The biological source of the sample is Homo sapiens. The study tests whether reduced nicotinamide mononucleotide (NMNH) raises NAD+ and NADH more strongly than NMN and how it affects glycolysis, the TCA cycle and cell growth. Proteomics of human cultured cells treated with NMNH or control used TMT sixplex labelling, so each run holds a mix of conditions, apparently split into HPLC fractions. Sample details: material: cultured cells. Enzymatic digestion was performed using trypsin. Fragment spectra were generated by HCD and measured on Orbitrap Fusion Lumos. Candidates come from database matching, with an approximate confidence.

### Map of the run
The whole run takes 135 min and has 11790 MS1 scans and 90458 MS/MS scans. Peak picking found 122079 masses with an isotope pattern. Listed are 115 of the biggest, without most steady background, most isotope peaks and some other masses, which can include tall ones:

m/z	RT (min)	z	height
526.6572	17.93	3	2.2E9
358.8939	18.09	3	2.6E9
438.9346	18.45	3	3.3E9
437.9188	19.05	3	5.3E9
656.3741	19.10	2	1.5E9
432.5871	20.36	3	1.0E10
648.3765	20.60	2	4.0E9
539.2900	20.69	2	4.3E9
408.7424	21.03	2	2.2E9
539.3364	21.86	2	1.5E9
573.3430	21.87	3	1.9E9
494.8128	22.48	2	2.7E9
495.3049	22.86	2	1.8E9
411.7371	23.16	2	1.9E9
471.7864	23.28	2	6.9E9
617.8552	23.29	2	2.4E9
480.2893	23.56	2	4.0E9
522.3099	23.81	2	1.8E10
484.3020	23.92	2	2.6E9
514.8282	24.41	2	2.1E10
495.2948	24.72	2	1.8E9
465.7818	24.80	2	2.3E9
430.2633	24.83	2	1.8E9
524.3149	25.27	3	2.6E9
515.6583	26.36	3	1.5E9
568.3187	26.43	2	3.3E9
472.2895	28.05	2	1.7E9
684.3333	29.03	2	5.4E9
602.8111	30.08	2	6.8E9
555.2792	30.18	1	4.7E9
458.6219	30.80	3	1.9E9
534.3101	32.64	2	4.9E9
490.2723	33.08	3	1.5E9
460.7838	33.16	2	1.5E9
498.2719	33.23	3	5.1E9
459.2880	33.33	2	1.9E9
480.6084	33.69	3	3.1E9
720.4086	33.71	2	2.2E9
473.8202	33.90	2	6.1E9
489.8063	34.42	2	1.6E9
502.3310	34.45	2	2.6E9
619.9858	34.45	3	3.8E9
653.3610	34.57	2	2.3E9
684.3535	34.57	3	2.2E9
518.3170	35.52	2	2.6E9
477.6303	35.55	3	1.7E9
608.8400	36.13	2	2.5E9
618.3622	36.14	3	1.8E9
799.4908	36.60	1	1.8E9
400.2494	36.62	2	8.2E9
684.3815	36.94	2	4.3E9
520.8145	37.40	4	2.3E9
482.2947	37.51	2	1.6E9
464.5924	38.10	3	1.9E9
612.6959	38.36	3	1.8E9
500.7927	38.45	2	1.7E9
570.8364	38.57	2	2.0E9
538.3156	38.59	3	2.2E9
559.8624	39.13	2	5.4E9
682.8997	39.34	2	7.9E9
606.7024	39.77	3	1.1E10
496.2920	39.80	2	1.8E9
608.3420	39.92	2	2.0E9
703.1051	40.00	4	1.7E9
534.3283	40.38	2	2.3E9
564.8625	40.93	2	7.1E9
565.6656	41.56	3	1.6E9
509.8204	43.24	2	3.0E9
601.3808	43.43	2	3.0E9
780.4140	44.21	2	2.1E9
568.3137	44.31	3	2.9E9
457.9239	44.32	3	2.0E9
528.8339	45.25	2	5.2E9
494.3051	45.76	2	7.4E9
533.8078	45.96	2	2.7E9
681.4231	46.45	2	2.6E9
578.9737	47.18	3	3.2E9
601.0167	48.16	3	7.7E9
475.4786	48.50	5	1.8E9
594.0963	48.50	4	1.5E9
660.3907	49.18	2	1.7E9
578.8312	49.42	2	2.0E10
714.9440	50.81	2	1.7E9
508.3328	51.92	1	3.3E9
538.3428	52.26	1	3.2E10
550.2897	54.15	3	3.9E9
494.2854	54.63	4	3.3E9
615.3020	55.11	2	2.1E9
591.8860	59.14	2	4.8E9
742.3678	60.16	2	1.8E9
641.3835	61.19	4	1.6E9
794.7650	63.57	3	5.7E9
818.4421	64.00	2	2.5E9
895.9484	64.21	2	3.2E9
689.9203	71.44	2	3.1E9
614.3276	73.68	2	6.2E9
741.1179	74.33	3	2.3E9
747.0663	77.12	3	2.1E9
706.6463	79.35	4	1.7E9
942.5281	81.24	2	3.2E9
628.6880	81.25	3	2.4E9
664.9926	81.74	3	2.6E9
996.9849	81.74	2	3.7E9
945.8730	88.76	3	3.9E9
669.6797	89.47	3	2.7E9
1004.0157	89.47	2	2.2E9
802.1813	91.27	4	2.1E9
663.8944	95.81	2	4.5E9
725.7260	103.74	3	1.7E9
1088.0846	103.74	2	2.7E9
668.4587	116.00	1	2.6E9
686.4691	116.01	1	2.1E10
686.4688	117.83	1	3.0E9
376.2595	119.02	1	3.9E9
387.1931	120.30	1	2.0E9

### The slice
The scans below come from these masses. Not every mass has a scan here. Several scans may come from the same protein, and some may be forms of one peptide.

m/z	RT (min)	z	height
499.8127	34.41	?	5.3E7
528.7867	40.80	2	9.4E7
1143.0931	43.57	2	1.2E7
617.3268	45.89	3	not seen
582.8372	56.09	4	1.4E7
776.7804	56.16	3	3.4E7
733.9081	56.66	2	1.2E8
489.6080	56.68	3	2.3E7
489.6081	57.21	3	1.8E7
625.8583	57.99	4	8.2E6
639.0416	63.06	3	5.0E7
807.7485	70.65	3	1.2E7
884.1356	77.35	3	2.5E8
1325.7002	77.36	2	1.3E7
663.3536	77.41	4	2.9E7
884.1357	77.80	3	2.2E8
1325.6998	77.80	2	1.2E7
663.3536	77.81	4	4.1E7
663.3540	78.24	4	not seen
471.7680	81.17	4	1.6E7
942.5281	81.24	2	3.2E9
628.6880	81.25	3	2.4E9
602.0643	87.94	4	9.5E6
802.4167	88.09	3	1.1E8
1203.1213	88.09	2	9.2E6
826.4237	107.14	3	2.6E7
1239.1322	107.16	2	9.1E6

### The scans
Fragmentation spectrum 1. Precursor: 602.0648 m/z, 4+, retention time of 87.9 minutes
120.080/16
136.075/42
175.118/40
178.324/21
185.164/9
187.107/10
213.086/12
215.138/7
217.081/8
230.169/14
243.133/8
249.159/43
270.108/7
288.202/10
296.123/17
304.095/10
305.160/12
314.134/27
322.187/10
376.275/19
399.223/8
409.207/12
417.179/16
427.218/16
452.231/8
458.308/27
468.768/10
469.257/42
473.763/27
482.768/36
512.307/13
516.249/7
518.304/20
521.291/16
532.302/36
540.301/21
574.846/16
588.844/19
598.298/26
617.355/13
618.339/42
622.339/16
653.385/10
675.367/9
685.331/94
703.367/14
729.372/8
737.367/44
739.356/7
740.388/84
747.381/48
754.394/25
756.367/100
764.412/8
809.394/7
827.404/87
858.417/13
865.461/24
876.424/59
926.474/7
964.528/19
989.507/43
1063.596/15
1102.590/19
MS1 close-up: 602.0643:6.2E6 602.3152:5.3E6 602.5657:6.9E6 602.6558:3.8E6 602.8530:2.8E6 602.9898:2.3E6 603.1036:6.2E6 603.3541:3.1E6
Peptide call: AGYTDK(tmt)VVIGMDVAASEFFR (prob. 99%)
Protein: Alpha-enolase (ENO1, P06733)
Assignments:
175.118: y1
322.187: y2
469.257: y3
598.298: y4
685.331: y5
756.367: y6
827.404: y7
926.474: y8
865.461: b6
964.528: b7
482.768: b7(2+)
1063.596: b8
532.302: b8(2+)
588.844: b9(2+)
617.355: b10(2+)
740.388: b12(2+)
305.160: y2-NH3
452.231: y3-NH3
809.394: y7-H2O
473.763: b7-H2O(2+)
217.081: internal TD
304.095: internal GMD
417.179: internal IGMD
120.080: immonium F
136.075: immonium Y
230.169: tag ion

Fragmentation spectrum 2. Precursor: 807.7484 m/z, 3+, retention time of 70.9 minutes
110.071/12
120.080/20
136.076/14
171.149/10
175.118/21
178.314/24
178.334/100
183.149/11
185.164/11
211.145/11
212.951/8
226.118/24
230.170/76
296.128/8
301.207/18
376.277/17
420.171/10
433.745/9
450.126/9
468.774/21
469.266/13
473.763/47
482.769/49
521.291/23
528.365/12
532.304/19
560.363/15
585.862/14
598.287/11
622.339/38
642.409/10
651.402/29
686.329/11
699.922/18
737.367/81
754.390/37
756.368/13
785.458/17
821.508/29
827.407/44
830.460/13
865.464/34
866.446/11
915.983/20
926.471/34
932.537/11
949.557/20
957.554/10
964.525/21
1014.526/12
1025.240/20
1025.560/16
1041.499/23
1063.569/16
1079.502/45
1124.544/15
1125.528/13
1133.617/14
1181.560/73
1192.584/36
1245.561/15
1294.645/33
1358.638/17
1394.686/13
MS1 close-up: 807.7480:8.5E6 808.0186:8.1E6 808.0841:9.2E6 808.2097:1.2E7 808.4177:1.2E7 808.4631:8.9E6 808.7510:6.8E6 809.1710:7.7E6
Compared with scan 1, the neutral mass is about 15.99 Da heavier. The peaks in common include scan 1's b6, b7, b7(2+), b8(2+), y1, y6, y7 and y8.
Peptide call: AGYTDK(tmt)VVIGM(ox)DVAASEFFR (prob. 99%)
Protein: Alpha-enolase (ENO1, P06733)
Assignments:
175.118: y1
756.368: y6
827.407: y7
926.471: y8
1041.499: y9
1245.561: y11
1358.638: y12
865.464: b6
964.525: b7
482.769: b7(2+)
532.304: b8(2+)
1124.544: y10-CH4SO
1181.560: y11-CH4SO
1294.645: y12-CH4SO
473.763: b7-H2O(2+)
120.080: immonium F
136.076: immonium Y
230.170: tag ion

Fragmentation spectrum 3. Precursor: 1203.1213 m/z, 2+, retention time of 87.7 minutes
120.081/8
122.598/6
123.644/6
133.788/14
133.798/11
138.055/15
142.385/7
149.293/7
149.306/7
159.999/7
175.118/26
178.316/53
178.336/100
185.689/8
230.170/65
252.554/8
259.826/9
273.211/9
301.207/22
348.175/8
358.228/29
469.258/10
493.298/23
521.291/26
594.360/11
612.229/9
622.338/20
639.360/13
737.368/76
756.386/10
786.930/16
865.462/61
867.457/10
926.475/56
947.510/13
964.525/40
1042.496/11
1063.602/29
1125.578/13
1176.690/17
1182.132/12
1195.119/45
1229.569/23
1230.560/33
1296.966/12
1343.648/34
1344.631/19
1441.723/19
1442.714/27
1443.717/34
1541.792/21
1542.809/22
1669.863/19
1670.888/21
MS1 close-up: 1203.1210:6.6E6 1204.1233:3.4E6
Same neutral mass as scan 1, at another charge and at about the same time. The peaks in common include scan 1's b6, b7, b8, y1, y3 and y8.
Peptide call: AGYTDK(tmt)VVIGMDVAASEFFR (prob. 90%)
Protein: Alpha-enolase (ENO1, P06733)
Assignments:
175.118: y1
469.258: y3
926.475: y8
1229.569: y11
1441.723: y13
865.462: b6
964.525: b7
1063.602: b8
1176.690: b9
947.510: b7-NH3
120.081: immonium F
230.170: tag ion

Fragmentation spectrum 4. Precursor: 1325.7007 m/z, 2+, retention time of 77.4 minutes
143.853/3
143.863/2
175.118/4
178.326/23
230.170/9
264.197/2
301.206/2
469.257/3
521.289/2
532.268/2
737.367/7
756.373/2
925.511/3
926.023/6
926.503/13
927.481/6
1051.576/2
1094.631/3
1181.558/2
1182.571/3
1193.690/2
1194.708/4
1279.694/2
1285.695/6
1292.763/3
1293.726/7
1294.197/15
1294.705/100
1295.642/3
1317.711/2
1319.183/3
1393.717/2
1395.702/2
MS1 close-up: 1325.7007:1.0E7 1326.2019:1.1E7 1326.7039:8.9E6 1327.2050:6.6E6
Against scan 2, the neutral mass is about 229.16 Da heavier. Recurring here: scan 2's y1 and y6. Shifted by that mass: that scan's b6 to 1094.631, b7 to 1193.690.
Peptide call: (tmt)-AGYTDK(tmt)VVIGM(ox)DVAASEFFR (prob. 90%)
Protein: Alpha-enolase (ENO1, P06733)
Assignments:
175.118: y1
469.257: y3
756.373: y6
301.206: b1
521.289: b3
737.367: b5
1094.631: b6
1193.690: b7
1292.763: b8
1181.558: y11-CH4SO
1393.717: y13-CH4SO
230.170: tag ion
1182.571: y11-CH4SO isotope

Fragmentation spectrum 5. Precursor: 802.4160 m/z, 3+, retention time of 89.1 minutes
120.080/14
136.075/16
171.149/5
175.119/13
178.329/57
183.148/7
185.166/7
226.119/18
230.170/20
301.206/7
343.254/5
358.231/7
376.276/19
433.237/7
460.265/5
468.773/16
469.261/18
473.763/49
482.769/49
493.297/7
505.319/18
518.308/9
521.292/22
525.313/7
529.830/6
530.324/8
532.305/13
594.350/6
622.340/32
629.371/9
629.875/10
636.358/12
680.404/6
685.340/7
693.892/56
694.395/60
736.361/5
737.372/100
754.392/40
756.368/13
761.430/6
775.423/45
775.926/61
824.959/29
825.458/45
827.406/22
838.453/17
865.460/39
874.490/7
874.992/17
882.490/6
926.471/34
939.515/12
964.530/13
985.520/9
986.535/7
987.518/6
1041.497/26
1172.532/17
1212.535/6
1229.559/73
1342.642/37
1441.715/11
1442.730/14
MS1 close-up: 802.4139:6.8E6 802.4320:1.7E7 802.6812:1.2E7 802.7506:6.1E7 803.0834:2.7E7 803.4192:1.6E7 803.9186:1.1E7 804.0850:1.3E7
Same neutral mass as scan 3, in a different charge state. The peaks in common include that scan's b6, b7, y1, y3, y8, y11 and y13.
Peptide call: AGYTDK(tmt)VVIGMDVAASEFFR (prob. 99%)
Protein: Alpha-enolase (ENO1, P06733)
Assignments:
175.119: y1
469.261: y3
685.340: y5
756.368: y6
827.406: y7
926.471: y8
1041.497: y9
1172.532: y10
1229.559: y11
1342.642: y12
1441.715: y13
865.460: b6
433.237: b6(2+)
964.530: b7
482.769: b7(2+)
532.305: b8(2+)
1212.535: y11-NH3
473.763: b7-H2O(2+)
120.080: immonium F
136.075: immonium Y
230.170: tag ion
1442.730: y13 isotope

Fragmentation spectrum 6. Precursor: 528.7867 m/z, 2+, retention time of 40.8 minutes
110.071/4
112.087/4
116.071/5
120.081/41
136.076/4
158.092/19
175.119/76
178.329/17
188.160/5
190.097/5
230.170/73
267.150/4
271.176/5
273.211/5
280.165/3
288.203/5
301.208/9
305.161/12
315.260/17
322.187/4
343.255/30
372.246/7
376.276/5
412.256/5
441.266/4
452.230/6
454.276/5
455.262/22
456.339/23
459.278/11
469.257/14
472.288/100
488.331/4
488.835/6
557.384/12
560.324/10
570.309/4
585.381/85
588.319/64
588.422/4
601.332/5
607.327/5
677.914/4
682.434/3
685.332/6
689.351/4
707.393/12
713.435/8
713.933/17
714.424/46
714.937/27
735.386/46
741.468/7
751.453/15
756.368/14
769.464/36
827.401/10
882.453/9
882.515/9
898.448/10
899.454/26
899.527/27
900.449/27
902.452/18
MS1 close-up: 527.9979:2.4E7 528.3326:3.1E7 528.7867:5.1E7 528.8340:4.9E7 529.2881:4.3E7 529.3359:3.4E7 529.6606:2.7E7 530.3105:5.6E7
Relative to scan 5, the neutral mass is about 1348.67 Da lighter. Shared peaks include scan 5's y1, y3, y5 and y6.
Peptide call: (tmt)-AASEFFR (prob. 99%)
Protein: Alpha-enolase (ENO1, P06733)
Assignments:
175.119: y1
322.187: y2
469.257: y3
685.332: y5
756.368: y6
301.208: b1
372.246: b2
459.278: b3
588.319: b4
735.386: b5
882.453: b6
158.092: y1-NH3
305.161: y2-NH3
452.230: y3-NH3
441.266: b3-H2O
570.309: b4-H2O
273.211: a1
560.324: a4
707.393: a5
112.087: immonium R-NH3
120.081: immonium F
230.170: tag ion

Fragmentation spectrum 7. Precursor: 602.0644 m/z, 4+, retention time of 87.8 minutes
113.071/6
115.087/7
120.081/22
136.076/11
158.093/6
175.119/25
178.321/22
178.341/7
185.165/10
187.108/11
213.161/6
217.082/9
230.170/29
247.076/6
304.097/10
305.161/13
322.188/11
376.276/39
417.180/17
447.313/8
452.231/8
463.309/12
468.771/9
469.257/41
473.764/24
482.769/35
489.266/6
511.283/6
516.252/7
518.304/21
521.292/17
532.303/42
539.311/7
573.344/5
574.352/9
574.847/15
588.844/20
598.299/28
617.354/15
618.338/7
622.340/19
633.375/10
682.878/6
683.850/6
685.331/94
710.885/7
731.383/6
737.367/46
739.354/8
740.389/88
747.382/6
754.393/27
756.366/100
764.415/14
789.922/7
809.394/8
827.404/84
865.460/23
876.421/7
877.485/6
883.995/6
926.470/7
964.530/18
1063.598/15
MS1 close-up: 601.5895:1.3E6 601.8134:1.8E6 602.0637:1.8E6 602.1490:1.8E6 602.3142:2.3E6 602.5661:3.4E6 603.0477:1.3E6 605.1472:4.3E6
Same neutral mass as scan 3, in a different charge state and at about the same time. Recurring here: scan 3's b6, b7, b8, y1, y3 and y8.
Peptide call: AGYTDK(tmt)VVIGMDVAASEFFR (prob. 99%)
Protein: Alpha-enolase (ENO1, P06733)
Assignments:
175.119: y1
322.188: y2
469.257: y3
598.299: y4
685.331: y5
756.366: y6
827.404: y7
926.470: y8
865.460: b6
964.530: b7
482.769: b7(2+)
1063.598: b8
532.303: b8(2+)
588.844: b9(2+)
617.354: b10(2+)
682.878: b11(2+)
740.389: b12(2+)
789.922: b13(2+)
158.093: y1-NH3
305.161: y2-NH3
452.231: y3-NH3
809.394: y7-H2O
473.764: b7-H2O(2+)
731.383: b12-H2O(2+)
185.165: internal VI-CO
213.161: internal VI
217.082: internal TD
247.076: internal MD
304.097: internal GMD
417.180: internal IGMD
120.081: immonium F
136.076: immonium Y
230.170: tag ion

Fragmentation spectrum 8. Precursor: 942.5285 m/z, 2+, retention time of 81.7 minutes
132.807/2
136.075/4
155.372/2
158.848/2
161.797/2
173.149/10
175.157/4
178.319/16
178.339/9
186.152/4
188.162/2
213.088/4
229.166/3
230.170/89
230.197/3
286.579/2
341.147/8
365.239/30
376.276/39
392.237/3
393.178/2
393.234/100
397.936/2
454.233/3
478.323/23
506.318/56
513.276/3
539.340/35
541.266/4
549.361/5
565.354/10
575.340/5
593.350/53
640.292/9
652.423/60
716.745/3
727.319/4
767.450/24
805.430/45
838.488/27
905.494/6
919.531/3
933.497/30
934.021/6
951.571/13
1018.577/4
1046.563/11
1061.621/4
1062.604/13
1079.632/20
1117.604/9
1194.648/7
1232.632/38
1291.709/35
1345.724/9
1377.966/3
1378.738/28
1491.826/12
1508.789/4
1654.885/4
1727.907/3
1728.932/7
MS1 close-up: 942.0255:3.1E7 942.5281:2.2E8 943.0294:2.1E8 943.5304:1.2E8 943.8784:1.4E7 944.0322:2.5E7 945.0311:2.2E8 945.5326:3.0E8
Peptide call: (tmt)-YISPDQLADLYK(tmt) (prob. 99%)
Protein: Alpha-enolase (ENO1, P06733)
Assignments:
376.276: y1
539.340: y2
652.423: y3
767.450: y4
838.488: y5
951.571: y6
1079.632: y7
1194.648: y8
1291.709: y9
1378.738: y10
1491.826: y11
393.234: b1
506.318: b2
593.350: b3
805.430: b5
933.497: b6
1046.563: b7
1117.604: b8
1232.632: b9
1345.724: b10
1508.789: b11
1061.621: y7-H2O
1062.604: y7-NH3
575.340: b3-H2O
365.239: a1
478.323: a2
565.354: a3
905.494: a6
1018.577: a7
934.021: parent-NH3(2+)
213.088: internal PD
341.147: internal PDQ
454.233: internal PDQL
640.292: internal PDQLAD
136.075: immonium Y
230.170: tag ion

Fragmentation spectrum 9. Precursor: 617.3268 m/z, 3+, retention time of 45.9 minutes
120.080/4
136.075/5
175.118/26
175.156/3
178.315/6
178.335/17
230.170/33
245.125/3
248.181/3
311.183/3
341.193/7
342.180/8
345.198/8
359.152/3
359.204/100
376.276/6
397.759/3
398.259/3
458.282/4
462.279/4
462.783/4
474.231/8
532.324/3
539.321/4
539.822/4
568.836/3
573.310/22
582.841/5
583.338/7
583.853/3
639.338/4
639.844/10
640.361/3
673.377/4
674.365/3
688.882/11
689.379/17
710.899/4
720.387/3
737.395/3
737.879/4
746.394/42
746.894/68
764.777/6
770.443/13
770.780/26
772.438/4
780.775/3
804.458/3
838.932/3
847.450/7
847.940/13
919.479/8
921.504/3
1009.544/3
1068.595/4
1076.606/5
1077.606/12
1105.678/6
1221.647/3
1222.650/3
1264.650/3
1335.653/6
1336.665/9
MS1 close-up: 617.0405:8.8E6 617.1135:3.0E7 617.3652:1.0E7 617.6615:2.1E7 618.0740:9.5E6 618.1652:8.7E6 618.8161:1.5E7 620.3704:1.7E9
Peptide call: (tmt)-DLDFK(tmt)SPDDPSR (prob. 99%)
Protein: Alpha-enolase (ENO1, P06733)
Assignments:
175.118: y1
359.204: y3
474.231: y4
639.338: y9(2+)
345.198: b1
458.282: b2
573.310: b3
720.387: b4
539.321: b5(2+)
582.841: b6(2+)
688.882: b8(2+)
746.394: b9(2+)
245.125: y2-NH3
341.193: y3-H2O
342.180: y3-NH3
737.395: b9-H2O(2+)
737.879: b9-NH3(2+)
120.080: immonium F
230.170: tag ion
539.822: b5(2+) isotope
583.338: b6(2+) isotope
689.379: b8(2+) isotope
746.894: b9(2+) isotope

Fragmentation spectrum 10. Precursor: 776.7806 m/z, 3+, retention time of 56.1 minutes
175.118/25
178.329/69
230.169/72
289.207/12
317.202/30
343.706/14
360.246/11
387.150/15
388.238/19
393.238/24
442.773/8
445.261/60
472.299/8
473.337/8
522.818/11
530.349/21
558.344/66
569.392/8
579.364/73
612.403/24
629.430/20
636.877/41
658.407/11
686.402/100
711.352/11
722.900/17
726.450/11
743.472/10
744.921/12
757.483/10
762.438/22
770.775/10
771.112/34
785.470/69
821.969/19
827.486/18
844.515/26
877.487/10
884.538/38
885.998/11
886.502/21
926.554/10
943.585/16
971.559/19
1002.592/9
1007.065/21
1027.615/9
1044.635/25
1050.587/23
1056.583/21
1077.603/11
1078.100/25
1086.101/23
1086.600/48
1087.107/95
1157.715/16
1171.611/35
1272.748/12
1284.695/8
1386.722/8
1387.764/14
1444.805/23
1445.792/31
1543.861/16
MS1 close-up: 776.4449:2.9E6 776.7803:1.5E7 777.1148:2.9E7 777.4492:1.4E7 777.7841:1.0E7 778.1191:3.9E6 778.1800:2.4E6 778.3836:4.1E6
Peptide call: (tmt)-SAGIQVVGDDLTVTNPK(tmt)R (prob. 99%)
Protein: Alpha-enolase (ENO1, P06733)
Assignments:
175.118: y1
629.430: y3
743.472: y4
844.515: y5
943.585: y6
472.299: y6(2+)
1044.635: y7
522.818: y7(2+)
1157.715: y8
579.364: y8(2+)
1272.748: y9
636.877: y9(2+)
1387.764: y10
1444.805: y11
722.900: y11(2+)
1543.861: y12
821.969: y13(2+)
885.998: y14(2+)
317.202: b1
388.238: b2
445.261: b3
558.344: b4
686.402: b5
785.470: b6
884.538: b7
1056.583: b9
1171.611: b10
1284.695: b11
1077.603: b17(2+)
612.403: y3-NH3
726.450: y4-NH3
827.486: y5-NH3
926.554: y6-NH3
1027.615: y7-NH3
877.487: y14-NH3(2+)
289.207: a1
360.246: a2
530.349: a4
658.407: a5
770.775: parent-H2O(3+)
771.112: parent-NH3(3+)
387.150: internal VGDD
230.169: tag ion
886.502: y14(2+) isotope
1078.100: b17(2+) isotope

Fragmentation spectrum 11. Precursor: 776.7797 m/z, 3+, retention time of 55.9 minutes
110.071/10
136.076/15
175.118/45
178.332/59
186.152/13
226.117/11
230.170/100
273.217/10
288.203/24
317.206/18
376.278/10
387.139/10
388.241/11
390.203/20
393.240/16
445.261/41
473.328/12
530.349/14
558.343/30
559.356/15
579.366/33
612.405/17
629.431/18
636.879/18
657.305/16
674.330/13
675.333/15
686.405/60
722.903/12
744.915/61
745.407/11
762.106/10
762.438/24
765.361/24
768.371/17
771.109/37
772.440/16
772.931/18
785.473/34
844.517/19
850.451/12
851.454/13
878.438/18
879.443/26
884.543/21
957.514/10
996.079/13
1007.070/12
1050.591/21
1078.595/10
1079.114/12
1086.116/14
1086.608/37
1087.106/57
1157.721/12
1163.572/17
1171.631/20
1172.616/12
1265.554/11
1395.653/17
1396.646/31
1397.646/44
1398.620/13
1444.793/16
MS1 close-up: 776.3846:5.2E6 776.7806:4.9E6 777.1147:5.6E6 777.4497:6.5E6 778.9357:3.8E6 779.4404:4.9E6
Same precursor as scan 10 and at about the same time. Recurring here: scan 10's y1, y3, y5, y8, y8(2+), y9(2+), y11 and y11(2+).
Peptide call: (tmt)-SAGIQVVGDDLTVTNPK(tmt)R (prob. 99%)
Protein: Alpha-enolase (ENO1, P06733)
Assignments:
175.118: y1
629.431: y3
844.517: y5
1157.721: y8
579.366: y8(2+)
636.879: y9(2+)
1444.793: y11
722.903: y11(2+)
772.440: y12(2+)
317.206: b1
388.241: b2
445.261: b3
558.343: b4
686.405: b5
785.473: b6
884.543: b7
1171.631: b10
612.405: y3-NH3
530.349: a4
771.109: parent-NH3(3+)
230.170: tag ion

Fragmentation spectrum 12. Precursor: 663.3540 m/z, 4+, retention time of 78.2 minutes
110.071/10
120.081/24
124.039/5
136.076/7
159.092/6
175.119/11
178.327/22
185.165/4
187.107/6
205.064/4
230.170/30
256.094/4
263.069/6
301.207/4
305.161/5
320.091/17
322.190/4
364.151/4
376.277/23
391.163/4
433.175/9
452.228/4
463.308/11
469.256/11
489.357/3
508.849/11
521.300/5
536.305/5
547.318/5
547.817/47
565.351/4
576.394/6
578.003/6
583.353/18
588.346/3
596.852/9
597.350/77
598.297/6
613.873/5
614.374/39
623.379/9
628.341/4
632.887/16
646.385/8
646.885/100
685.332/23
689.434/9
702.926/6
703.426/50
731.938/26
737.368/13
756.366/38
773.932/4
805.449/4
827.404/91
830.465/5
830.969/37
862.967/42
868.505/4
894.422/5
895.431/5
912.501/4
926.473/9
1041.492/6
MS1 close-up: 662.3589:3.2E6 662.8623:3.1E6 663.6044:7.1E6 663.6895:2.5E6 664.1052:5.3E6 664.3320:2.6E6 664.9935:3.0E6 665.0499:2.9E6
Same neutral mass as scan 4, in a different charge state. The peaks in common include that scan's b1, b5, y1, y3 and y6.
Peptide call: (tmt)-AGYTDK(tmt)VVIGM(ox)DVAASEFFR (prob. 99%)
Protein: Alpha-enolase (ENO1, P06733)
Assignments:
175.119: y1
322.190: y2
469.256: y3
598.297: y4
685.332: y5
756.366: y6
827.404: y7
926.473: y8
1041.492: y9
301.207: b1
737.368: b5
547.817: b6(2+)
597.350: b7(2+)
646.885: b8(2+)
703.426: b9(2+)
731.938: b10(2+)
805.449: b11(2+)
862.967: b12(2+)
912.501: b13(2+)
305.161: y2-NH3
452.228: y3-NH3
588.346: b7-H2O(2+)
205.064: internal GM(ox)
263.069: internal M(ox)D
320.091: internal GM(ox)D
364.151: internal SEF
433.175: internal IGM(ox)D
120.081: immonium F
136.076: immonium Y
230.170: tag ion

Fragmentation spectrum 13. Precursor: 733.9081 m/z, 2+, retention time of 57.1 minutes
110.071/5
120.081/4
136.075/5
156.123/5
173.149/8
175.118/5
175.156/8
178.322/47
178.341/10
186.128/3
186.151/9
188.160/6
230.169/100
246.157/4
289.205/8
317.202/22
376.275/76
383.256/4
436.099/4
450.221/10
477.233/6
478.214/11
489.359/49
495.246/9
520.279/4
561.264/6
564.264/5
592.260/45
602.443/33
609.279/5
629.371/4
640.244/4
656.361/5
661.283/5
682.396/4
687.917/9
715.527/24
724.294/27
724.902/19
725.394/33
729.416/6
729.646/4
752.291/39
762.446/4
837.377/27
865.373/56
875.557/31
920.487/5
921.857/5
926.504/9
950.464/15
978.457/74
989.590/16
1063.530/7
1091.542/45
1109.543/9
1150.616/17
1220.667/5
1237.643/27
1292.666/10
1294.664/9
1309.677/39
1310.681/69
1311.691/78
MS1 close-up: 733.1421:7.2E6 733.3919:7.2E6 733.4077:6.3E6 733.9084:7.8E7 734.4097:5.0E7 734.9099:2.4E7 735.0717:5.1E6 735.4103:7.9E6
Peptide call: (tmt)-SC(cam)N(deam)C(cam)LLLK(tmt) (prob. 99%)
Protein: Alpha-enolase (ENO1, P06733)
Assignments:
376.275: y1
489.359: y2
602.443: y3
715.527: y4
875.557: y5
1150.616: y7
317.202: b1
477.233: b2
592.260: b3
752.291: b4
865.373: b5
978.457: b6
1091.542: b7
289.205: a1
564.264: a3
724.294: a4
837.377: a5
950.464: a6
724.902: parent-H2O(2+)
725.394: parent-NH3(2+)
230.169: tag ion

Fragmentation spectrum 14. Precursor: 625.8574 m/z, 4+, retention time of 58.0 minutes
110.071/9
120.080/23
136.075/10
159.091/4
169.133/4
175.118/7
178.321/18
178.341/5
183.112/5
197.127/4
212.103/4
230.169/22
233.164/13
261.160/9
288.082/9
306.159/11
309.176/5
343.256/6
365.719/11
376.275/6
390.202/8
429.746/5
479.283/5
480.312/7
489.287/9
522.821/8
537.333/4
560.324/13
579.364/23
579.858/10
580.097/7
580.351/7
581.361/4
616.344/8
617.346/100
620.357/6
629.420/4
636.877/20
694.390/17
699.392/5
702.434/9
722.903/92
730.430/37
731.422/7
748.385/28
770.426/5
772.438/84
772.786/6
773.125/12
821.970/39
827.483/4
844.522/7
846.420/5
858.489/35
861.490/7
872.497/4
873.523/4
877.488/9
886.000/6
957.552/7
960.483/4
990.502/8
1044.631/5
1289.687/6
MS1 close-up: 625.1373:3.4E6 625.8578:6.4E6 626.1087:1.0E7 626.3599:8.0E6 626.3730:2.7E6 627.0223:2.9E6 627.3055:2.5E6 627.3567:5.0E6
Relative to scan 10, the neutral mass is about 172.08 Da heavier. Recurring here: scan 10's y5, y7, y7(2+), y8(2+), y9(2+), y11(2+), y13(2+) and y14(2+). Moved by the same mass: scan 10's b1 to 489.287 (b3 here), b2 to 560.324 (b4 here), b3 to 617.346 (b5 here), b4 to 730.430 (b6 here), b5 to 858.489 (b7 here).
Peptide call: (tmt)-TASAGIQVVGDDLTVTNPK(tmt)R (prob. 99%)
Protein: Alpha-enolase (ENO1, P06733)
Assignments:
175.118: y1
844.522: y5
1044.631: y7
522.821: y7(2+)
579.364: y8(2+)
636.877: y9(2+)
694.390: y10(2+)
722.903: y11(2+)
772.438: y12(2+)
821.970: y13(2+)
886.000: y14(2+)
489.287: b3
560.324: b4
617.346: b5
730.430: b6
858.489: b7
957.552: b8
877.488: y14-NH3(2+)
702.434: a6
212.103: internal NP
288.082: internal GDD
230.169: tag ion

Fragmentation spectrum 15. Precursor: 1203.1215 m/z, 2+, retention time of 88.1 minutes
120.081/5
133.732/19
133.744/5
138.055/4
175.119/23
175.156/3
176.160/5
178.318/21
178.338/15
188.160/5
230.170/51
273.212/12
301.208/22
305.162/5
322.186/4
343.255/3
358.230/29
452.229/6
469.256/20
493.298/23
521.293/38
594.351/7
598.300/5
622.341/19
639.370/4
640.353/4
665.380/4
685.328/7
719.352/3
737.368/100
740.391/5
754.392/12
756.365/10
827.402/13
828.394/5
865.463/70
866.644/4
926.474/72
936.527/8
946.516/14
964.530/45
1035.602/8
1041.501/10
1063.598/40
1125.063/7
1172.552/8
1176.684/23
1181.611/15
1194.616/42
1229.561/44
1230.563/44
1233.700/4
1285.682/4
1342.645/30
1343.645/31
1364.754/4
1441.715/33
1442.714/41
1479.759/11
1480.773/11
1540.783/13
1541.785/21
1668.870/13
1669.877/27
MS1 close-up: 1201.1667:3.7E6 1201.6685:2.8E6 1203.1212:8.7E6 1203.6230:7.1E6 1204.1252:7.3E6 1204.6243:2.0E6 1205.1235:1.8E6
Same neutral mass as scan 7, in a different charge state and at about the same time. The peaks in common include scan 7's y1, y2, y3, y4, y5, y6, y7 and y8.
Peptide call: AGYTDK(tmt)VVIGMDVAASEFFR (prob. 99%)
Protein: Alpha-enolase (ENO1, P06733)
Assignments:
175.119: y1
322.186: y2
469.256: y3
598.300: y4
685.328: y5
756.365: y6
827.402: y7
926.474: y8
1041.501: y9
1229.561: y11
1342.645: y12
1441.715: y13
1540.783: y14
865.463: b6
964.530: b7
1063.598: b8
1176.684: b9
1233.700: b10
1364.754: b11
1479.759: b12
740.391: b12(2+)
305.162: y2-NH3
452.229: y3-NH3
946.516: b7-H2O
1035.602: a8
1194.616: parent-NH3(2+)
120.081: immonium F
230.170: tag ion
1230.563: y11 isotope
1343.645: y12 isotope
1442.714: y13 isotope
1480.773: b12 isotope
1541.785: y14 isotope

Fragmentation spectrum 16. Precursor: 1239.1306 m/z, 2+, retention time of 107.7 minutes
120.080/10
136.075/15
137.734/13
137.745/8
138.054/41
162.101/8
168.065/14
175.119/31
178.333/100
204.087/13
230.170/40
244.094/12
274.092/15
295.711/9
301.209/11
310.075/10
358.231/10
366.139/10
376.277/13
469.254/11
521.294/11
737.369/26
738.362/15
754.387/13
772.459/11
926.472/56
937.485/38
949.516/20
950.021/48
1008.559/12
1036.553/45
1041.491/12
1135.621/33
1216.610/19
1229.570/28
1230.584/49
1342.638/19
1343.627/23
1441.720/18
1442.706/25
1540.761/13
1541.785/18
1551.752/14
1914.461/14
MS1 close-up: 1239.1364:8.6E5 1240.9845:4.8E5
Relative to scan 1, this peptide measures about 72.02 Da heavier. The peaks in common include that scan's y1, y3 and y8. Shifted by that mass: that scan's b6 to 937.485, b7 to 1036.553, b8 to 1135.621.
Peptide call: (tmt)-AGYTDK(lac)VVIGMDVAASEFFR (prob. 75%); else something else (prob. 25%)
Protein: Alpha-enolase (ENO1, P06733), if the peptide is right
Assignments:
175.119: y1
469.254: y3
926.472: y8
1041.491: y9
1229.570: y11
1342.638: y12
1441.720: y13
1540.761: y14
301.209: b1
358.231: b2
521.294: b3
737.369: b5
937.485: b6
1036.553: b7
1135.621: b8
738.362: y6-H2O
1008.559: a7
120.080: immonium F
136.075: immonium Y
230.170: tag ion

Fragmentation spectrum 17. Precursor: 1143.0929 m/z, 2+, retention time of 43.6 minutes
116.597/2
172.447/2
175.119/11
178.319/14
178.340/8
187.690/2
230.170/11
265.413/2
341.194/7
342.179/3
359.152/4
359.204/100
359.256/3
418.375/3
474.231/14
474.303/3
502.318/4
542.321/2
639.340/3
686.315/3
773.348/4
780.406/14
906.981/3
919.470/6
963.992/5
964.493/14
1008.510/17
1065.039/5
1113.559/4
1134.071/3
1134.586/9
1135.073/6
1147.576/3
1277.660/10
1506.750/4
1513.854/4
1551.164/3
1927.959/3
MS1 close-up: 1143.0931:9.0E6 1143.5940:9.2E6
Compared with scan 9, the neutral mass is about 435.21 Da heavier. Shared peaks include scan 9's y1, y3, y4 and y9(2+). Shifted by that mass, divided by the ion's charge: that scan's b1 to 780.406 (b5 here), b3 to 1008.510 (b7 here), b9(2+) to 963.992 (b13(2+) here).
Peptide call: SGK(tmt)YDLDFK(tmt)SPDDPSR (prob. 99%)
Protein: Alpha-enolase (ENO1, P06733)
Assignments:
175.119: y1
359.204: y3
474.231: y4
686.315: y6
773.348: y7
1277.660: y9
639.340: y9(2+)
502.318: b3
780.406: b5
1008.510: b7
963.992: b13(2+)
341.194: y3-H2O
342.179: y3-NH3
1113.559: y8-NH3
1134.071: parent-H2O(2+)
1134.586: parent-NH3(2+)
230.170: tag ion

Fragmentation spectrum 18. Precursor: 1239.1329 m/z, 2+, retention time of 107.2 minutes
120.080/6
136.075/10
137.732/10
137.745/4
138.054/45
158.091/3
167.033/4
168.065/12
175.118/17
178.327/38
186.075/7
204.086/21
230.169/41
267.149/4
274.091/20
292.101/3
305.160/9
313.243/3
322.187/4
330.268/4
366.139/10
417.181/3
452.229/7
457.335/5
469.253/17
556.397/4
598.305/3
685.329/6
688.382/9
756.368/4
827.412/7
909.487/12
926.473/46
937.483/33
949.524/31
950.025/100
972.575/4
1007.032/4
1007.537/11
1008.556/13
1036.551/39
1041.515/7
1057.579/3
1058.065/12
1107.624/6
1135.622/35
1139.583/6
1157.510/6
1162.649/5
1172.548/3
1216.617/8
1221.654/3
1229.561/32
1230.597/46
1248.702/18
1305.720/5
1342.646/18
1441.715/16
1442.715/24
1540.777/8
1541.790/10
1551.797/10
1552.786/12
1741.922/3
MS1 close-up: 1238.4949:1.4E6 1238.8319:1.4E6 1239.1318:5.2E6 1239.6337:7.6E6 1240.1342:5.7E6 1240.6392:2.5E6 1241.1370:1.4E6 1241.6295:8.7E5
Against scan 1, the neutral mass is about 72.02 Da heavier. The peaks in common include that scan's y1, y2, y3, y4, y5, y6, y7 and y8. Moved by the same mass: scan 1's b6 to 937.483, b7 to 1036.551, b8 to 1135.622.
Peptide call: (tmt)-AGYTDK(lac)VVIGMDVAASEFFR (prob. 75%); else something else (prob. 25%)
Protein: Alpha-enolase (ENO1, P06733), if the peptide is right
Assignments:
175.118: y1
322.187: y2
469.253: y3
598.305: y4
685.329: y5
756.368: y6
827.412: y7
926.473: y8
1172.548: y10
1229.561: y11
1342.646: y12
1441.715: y13
1540.777: y14
937.483: b6
1036.551: b7
1135.622: b8
1248.702: b9
1305.720: b10
1551.797: b12
158.091: y1-NH3
305.160: y2-NH3
452.229: y3-NH3
909.487: a6
1008.556: a7
1107.624: a8
417.181: internal IGMD
120.080: immonium F
136.075: immonium Y
230.169: tag ion
1442.715: y13 isotope
1541.790: y14 isotope

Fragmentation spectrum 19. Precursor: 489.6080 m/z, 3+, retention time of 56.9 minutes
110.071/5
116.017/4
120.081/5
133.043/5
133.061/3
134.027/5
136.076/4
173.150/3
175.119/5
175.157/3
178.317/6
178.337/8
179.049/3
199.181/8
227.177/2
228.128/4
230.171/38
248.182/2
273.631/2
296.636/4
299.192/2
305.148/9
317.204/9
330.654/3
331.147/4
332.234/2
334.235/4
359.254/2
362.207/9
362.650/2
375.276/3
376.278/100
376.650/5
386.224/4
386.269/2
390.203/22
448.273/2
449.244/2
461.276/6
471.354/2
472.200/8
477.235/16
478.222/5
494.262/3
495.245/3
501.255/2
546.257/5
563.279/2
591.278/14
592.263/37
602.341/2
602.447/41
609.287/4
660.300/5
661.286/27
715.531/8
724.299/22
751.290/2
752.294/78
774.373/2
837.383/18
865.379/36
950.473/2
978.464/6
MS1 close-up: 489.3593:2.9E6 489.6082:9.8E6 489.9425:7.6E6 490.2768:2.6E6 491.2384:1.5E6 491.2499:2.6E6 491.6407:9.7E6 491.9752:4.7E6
Same neutral mass as scan 13, in a different charge state and at about the same time. Shared peaks include scan 13's b2, b3, b4, b5, b6, y1, y3 and y4.
Peptide call: (tmt)-SC(cam)N(deam)C(cam)LLLK(tmt) (prob. 99%)
Protein: Alpha-enolase (ENO1, P06733)
Assignments:
376.278: y1
602.447: y3
715.531: y4
317.204: b1
477.235: b2
592.263: b3
752.294: b4
865.379: b5
978.464: b6
359.254: y1-NH3
471.354: y2-H2O
449.244: a2
724.299: a4
837.383: a5
950.473: a6
199.181: internal LL-CO
227.177: internal LL
133.043: immonium C(cam)
230.171: tag ion

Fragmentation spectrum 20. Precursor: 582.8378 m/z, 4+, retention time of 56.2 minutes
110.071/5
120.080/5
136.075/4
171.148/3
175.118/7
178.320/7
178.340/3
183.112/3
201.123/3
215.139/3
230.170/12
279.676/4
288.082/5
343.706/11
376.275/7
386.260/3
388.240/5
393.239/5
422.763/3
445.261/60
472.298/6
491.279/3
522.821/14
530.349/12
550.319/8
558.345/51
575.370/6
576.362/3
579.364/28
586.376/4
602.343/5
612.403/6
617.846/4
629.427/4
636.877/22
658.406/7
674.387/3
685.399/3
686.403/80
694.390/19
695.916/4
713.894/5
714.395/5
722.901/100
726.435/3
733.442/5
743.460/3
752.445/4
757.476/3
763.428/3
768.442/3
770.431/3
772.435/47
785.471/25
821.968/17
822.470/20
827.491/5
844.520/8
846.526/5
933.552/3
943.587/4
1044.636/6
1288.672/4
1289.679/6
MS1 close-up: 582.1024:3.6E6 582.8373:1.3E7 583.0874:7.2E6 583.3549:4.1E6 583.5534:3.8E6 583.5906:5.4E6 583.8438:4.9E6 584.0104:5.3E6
Same neutral mass as scan 10, at another charge and at about the same time. Recurring here: scan 10's y6, y6(2+), y7, y7(2+), y8(2+), y9(2+), y11(2+) and y13(2+).
Peptide call: (tmt)-SAGIQVVGDDLTVTNPK(tmt)R (prob. 99%)
Protein: Alpha-enolase (ENO1, P06733)
Assignments:
175.118: y1
629.427: y3
844.520: y5
422.763: y5(2+)
943.587: y6
472.298: y6(2+)
1044.636: y7
522.821: y7(2+)
579.364: y8(2+)
636.877: y9(2+)
694.390: y10(2+)
722.901: y11(2+)
772.435: y12(2+)
821.968: y13(2+)
388.240: b2
445.261: b3
558.345: b4
686.403: b5
785.471: b6
612.403: y3-NH3
827.491: y5-NH3
713.894: y11-H2O(2+)
714.395: y11-NH3(2+)
763.428: y12-H2O(2+)
768.442: b6-NH3
530.349: a4
658.406: a5
757.476: a6
183.112: internal TV-H2O
201.123: internal TV
215.139: internal LT
288.082: internal GDD
230.170: tag ion
822.470: y13(2+) isotope

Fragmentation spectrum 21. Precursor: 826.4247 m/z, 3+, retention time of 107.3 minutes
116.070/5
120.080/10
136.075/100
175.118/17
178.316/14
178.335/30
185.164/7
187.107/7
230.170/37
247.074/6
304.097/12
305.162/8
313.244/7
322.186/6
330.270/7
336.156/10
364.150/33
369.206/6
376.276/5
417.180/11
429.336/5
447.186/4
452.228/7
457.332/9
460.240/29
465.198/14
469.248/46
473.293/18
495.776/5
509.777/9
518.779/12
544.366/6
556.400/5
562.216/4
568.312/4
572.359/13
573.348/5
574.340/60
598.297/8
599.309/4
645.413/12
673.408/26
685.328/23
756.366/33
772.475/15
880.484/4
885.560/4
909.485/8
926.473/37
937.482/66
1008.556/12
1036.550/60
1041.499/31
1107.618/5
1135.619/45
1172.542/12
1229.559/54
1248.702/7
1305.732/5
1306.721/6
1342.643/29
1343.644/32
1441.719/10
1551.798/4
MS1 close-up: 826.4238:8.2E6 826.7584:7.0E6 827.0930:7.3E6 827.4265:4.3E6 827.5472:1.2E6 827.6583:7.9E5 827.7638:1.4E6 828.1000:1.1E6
Against scan 1, this peptide measures about 72.02 Da heavier. The peaks in common include scan 1's y1, y2, y4, y5, y6 and y8. Moved by the same mass, divided by the ion's charge: scan 1's b6 to 937.482, b7 to 1036.550, b7(2+) to 518.779, b8 to 1135.619, b8(2+) to 568.312.
Peptide call: (tmt)-AGYTDK(lac)VVIGMDVAASEFFR (prob. 75%); else something else (prob. 25%)
Protein: Alpha-enolase (ENO1, P06733), if the peptide is right
Assignments:
175.118: y1
322.186: y2
598.297: y4
685.328: y5
756.366: y6
926.473: y8
1041.499: y9
1172.542: y10
1229.559: y11
1342.643: y12
1441.719: y13
937.482: b6
1036.550: b7
518.779: b7(2+)
1135.619: b8
568.312: b8(2+)
1248.702: b9
1305.732: b10
1551.798: b12
305.162: y2-NH3
452.228: y3-NH3
460.240: b6-H2O(2+)
509.777: b7-H2O(2+)
909.485: a6
1008.556: a7
1107.618: a8
247.074: internal MD
304.097: internal GMD
364.150: internal SEF
417.180: internal IGMD
120.080: immonium F
136.075: immonium Y
230.170: tag ion
1343.644: y12 isotope

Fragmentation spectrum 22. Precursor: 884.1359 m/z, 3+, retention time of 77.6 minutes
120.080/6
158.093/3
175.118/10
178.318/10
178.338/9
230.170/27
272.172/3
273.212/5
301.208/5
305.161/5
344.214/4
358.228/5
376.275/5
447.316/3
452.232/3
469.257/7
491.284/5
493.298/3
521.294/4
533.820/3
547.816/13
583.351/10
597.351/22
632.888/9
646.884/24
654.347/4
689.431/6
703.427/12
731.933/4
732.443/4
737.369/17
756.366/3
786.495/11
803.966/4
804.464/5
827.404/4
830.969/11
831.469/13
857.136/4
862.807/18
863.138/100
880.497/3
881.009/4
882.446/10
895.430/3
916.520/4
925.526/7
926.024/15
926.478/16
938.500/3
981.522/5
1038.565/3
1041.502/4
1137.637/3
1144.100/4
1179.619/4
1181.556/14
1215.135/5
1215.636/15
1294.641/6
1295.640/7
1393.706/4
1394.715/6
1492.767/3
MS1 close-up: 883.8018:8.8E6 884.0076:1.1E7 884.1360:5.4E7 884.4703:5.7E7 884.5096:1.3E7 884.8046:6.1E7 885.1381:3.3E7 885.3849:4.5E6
The same neutral mass as scan 4, in a different charge state and at about the same time. Shared peaks include that scan's b1, b3, b5, y1, y3 and y6.
Peptide call: (tmt)-AGYTDK(tmt)VVIGM(ox)DVAASEFFR (prob. 99%)
Protein: Alpha-enolase (ENO1, P06733)
Assignments:
175.118: y1
469.257: y3
756.366: y6
827.404: y7
926.478: y8
1041.502: y9
301.208: b1
358.228: b2
521.294: b3
737.369: b5
547.816: b6(2+)
597.351: b7(2+)
646.884: b8(2+)
703.427: b9(2+)
731.933: b10(2+)
158.093: y1-NH3
305.161: y2-NH3
452.232: y3-NH3
1181.556: y11-CH4SO
1294.641: y12-CH4SO
1393.706: y13-CH4SO
273.212: a1
493.298: a3
862.807: parent-CH4SO(3+)
120.080: immonium F
230.170: tag ion
1295.640: y12-CH4SO isotope
1394.715: y13-CH4SO isotope

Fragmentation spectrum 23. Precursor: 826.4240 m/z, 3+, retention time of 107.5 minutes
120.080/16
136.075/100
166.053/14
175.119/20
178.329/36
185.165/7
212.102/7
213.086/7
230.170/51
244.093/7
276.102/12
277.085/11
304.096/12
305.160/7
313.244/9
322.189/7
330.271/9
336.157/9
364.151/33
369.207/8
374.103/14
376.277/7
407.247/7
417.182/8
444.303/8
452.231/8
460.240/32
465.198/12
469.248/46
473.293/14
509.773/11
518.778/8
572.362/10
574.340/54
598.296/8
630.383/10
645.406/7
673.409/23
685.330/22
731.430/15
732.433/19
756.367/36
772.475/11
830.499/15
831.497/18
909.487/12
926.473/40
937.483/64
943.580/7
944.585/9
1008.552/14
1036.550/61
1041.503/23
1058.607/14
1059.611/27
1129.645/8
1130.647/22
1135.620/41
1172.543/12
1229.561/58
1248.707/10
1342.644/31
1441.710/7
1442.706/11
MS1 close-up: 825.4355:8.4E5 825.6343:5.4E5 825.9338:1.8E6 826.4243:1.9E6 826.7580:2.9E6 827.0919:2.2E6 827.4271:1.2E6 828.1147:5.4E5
Relative to scan 1, this peptide measures about 72.02 Da heavier. Shared peaks include that scan's y1, y2, y4, y5, y6 and y8. Moved by the same mass, divided by the ion's charge: that scan's b6 to 937.483, b7 to 1036.550, b7(2+) to 518.778, b8 to 1135.620.
Peptide call: (tmt)-AGYTDK(lac)VVIGMDVAASEFFR (prob. 75%); else something else (prob. 25%)
Protein: Alpha-enolase (ENO1, P06733), if the peptide is right
Assignments:
175.119: y1
322.189: y2
598.296: y4
685.330: y5
756.367: y6
926.473: y8
1041.503: y9
1172.543: y10
1229.561: y11
1342.644: y12
1441.710: y13
937.483: b6
1036.550: b7
518.778: b7(2+)
1135.620: b8
1248.707: b9
305.160: y2-NH3
452.231: y3-NH3
460.240: b6-H2O(2+)
509.773: b7-H2O(2+)
909.487: a6
1008.552: a7
304.096: internal GMD
364.151: internal SEF
417.182: internal IGMD
120.080: immonium F
136.075: immonium Y
230.170: tag ion
1442.706: y13 isotope

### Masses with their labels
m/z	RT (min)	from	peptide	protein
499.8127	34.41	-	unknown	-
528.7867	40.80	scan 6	(tmt)-AASEFFR	ENO1
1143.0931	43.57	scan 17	SGK(tmt)YDLDFK(tmt)SPDDPSR	ENO1
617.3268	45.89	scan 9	(tmt)-DLDFK(tmt)SPDDPSR	ENO1
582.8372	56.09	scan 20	(tmt)-SAGIQVVGDDLTVTNPK(tmt)R	ENO1
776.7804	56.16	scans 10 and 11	(tmt)-SAGIQVVGDDLTVTNPK(tmt)R	ENO1
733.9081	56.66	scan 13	(tmt)-SC(cam)N(deam)C(cam)LLLK(tmt)	ENO1
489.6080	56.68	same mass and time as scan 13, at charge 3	(tmt)-SC(cam)N(deam)C(cam)LLLK(tmt)	ENO1
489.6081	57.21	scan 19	(tmt)-SC(cam)N(deam)C(cam)LLLK(tmt)	ENO1
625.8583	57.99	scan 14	(tmt)-TASAGIQVVGDDLTVTNPK(tmt)R	ENO1
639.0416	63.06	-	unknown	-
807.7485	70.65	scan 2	AGYTDK(tmt)VVIGM(ox)DVAASEFFR	ENO1
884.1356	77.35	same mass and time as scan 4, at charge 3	(tmt)-AGYTDK(tmt)VVIGM(ox)DVAASEFFR	ENO1
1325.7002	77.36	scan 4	(tmt)-AGYTDK(tmt)VVIGM(ox)DVAASEFFR	ENO1
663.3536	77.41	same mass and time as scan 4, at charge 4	(tmt)-AGYTDK(tmt)VVIGM(ox)DVAASEFFR	ENO1
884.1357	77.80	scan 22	(tmt)-AGYTDK(tmt)VVIGM(ox)DVAASEFFR	ENO1
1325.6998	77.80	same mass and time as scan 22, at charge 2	(tmt)-AGYTDK(tmt)VVIGM(ox)DVAASEFFR	ENO1
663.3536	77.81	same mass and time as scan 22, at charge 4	(tmt)-AGYTDK(tmt)VVIGM(ox)DVAASEFFR	ENO1
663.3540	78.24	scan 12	(tmt)-AGYTDK(tmt)VVIGM(ox)DVAASEFFR	ENO1
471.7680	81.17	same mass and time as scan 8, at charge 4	(tmt)-YISPDQLADLYK(tmt)	ENO1
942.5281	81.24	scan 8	(tmt)-YISPDQLADLYK(tmt)	ENO1
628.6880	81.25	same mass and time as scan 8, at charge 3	(tmt)-YISPDQLADLYK(tmt)	ENO1
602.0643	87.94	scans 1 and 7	AGYTDK(tmt)VVIGMDVAASEFFR	ENO1
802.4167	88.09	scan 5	AGYTDK(tmt)VVIGMDVAASEFFR	ENO1
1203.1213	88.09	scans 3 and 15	AGYTDK(tmt)VVIGMDVAASEFFR	ENO1
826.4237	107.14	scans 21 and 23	(tmt)-AGYTDK(lac)VVIGMDVAASEFFR (uncertain)	ENO1, if the peptide is right
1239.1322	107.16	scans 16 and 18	(tmt)-AGYTDK(lac)VVIGMDVAASEFFR (uncertain)	ENO1, if the peptide is right

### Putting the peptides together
- Scans 1, 2, 3, 4, 5, 6, 7, 8, 9, 10, 11, 12, 13, 14, 15, 17, 19, 20 and 22: 8 peptides of Alpha-enolase (ENO1, P06733). These scans cover residues 234-281, 308-327 and 336-343 of its 434 residues. Scans 16, 18, 21 and 23 may belong here too.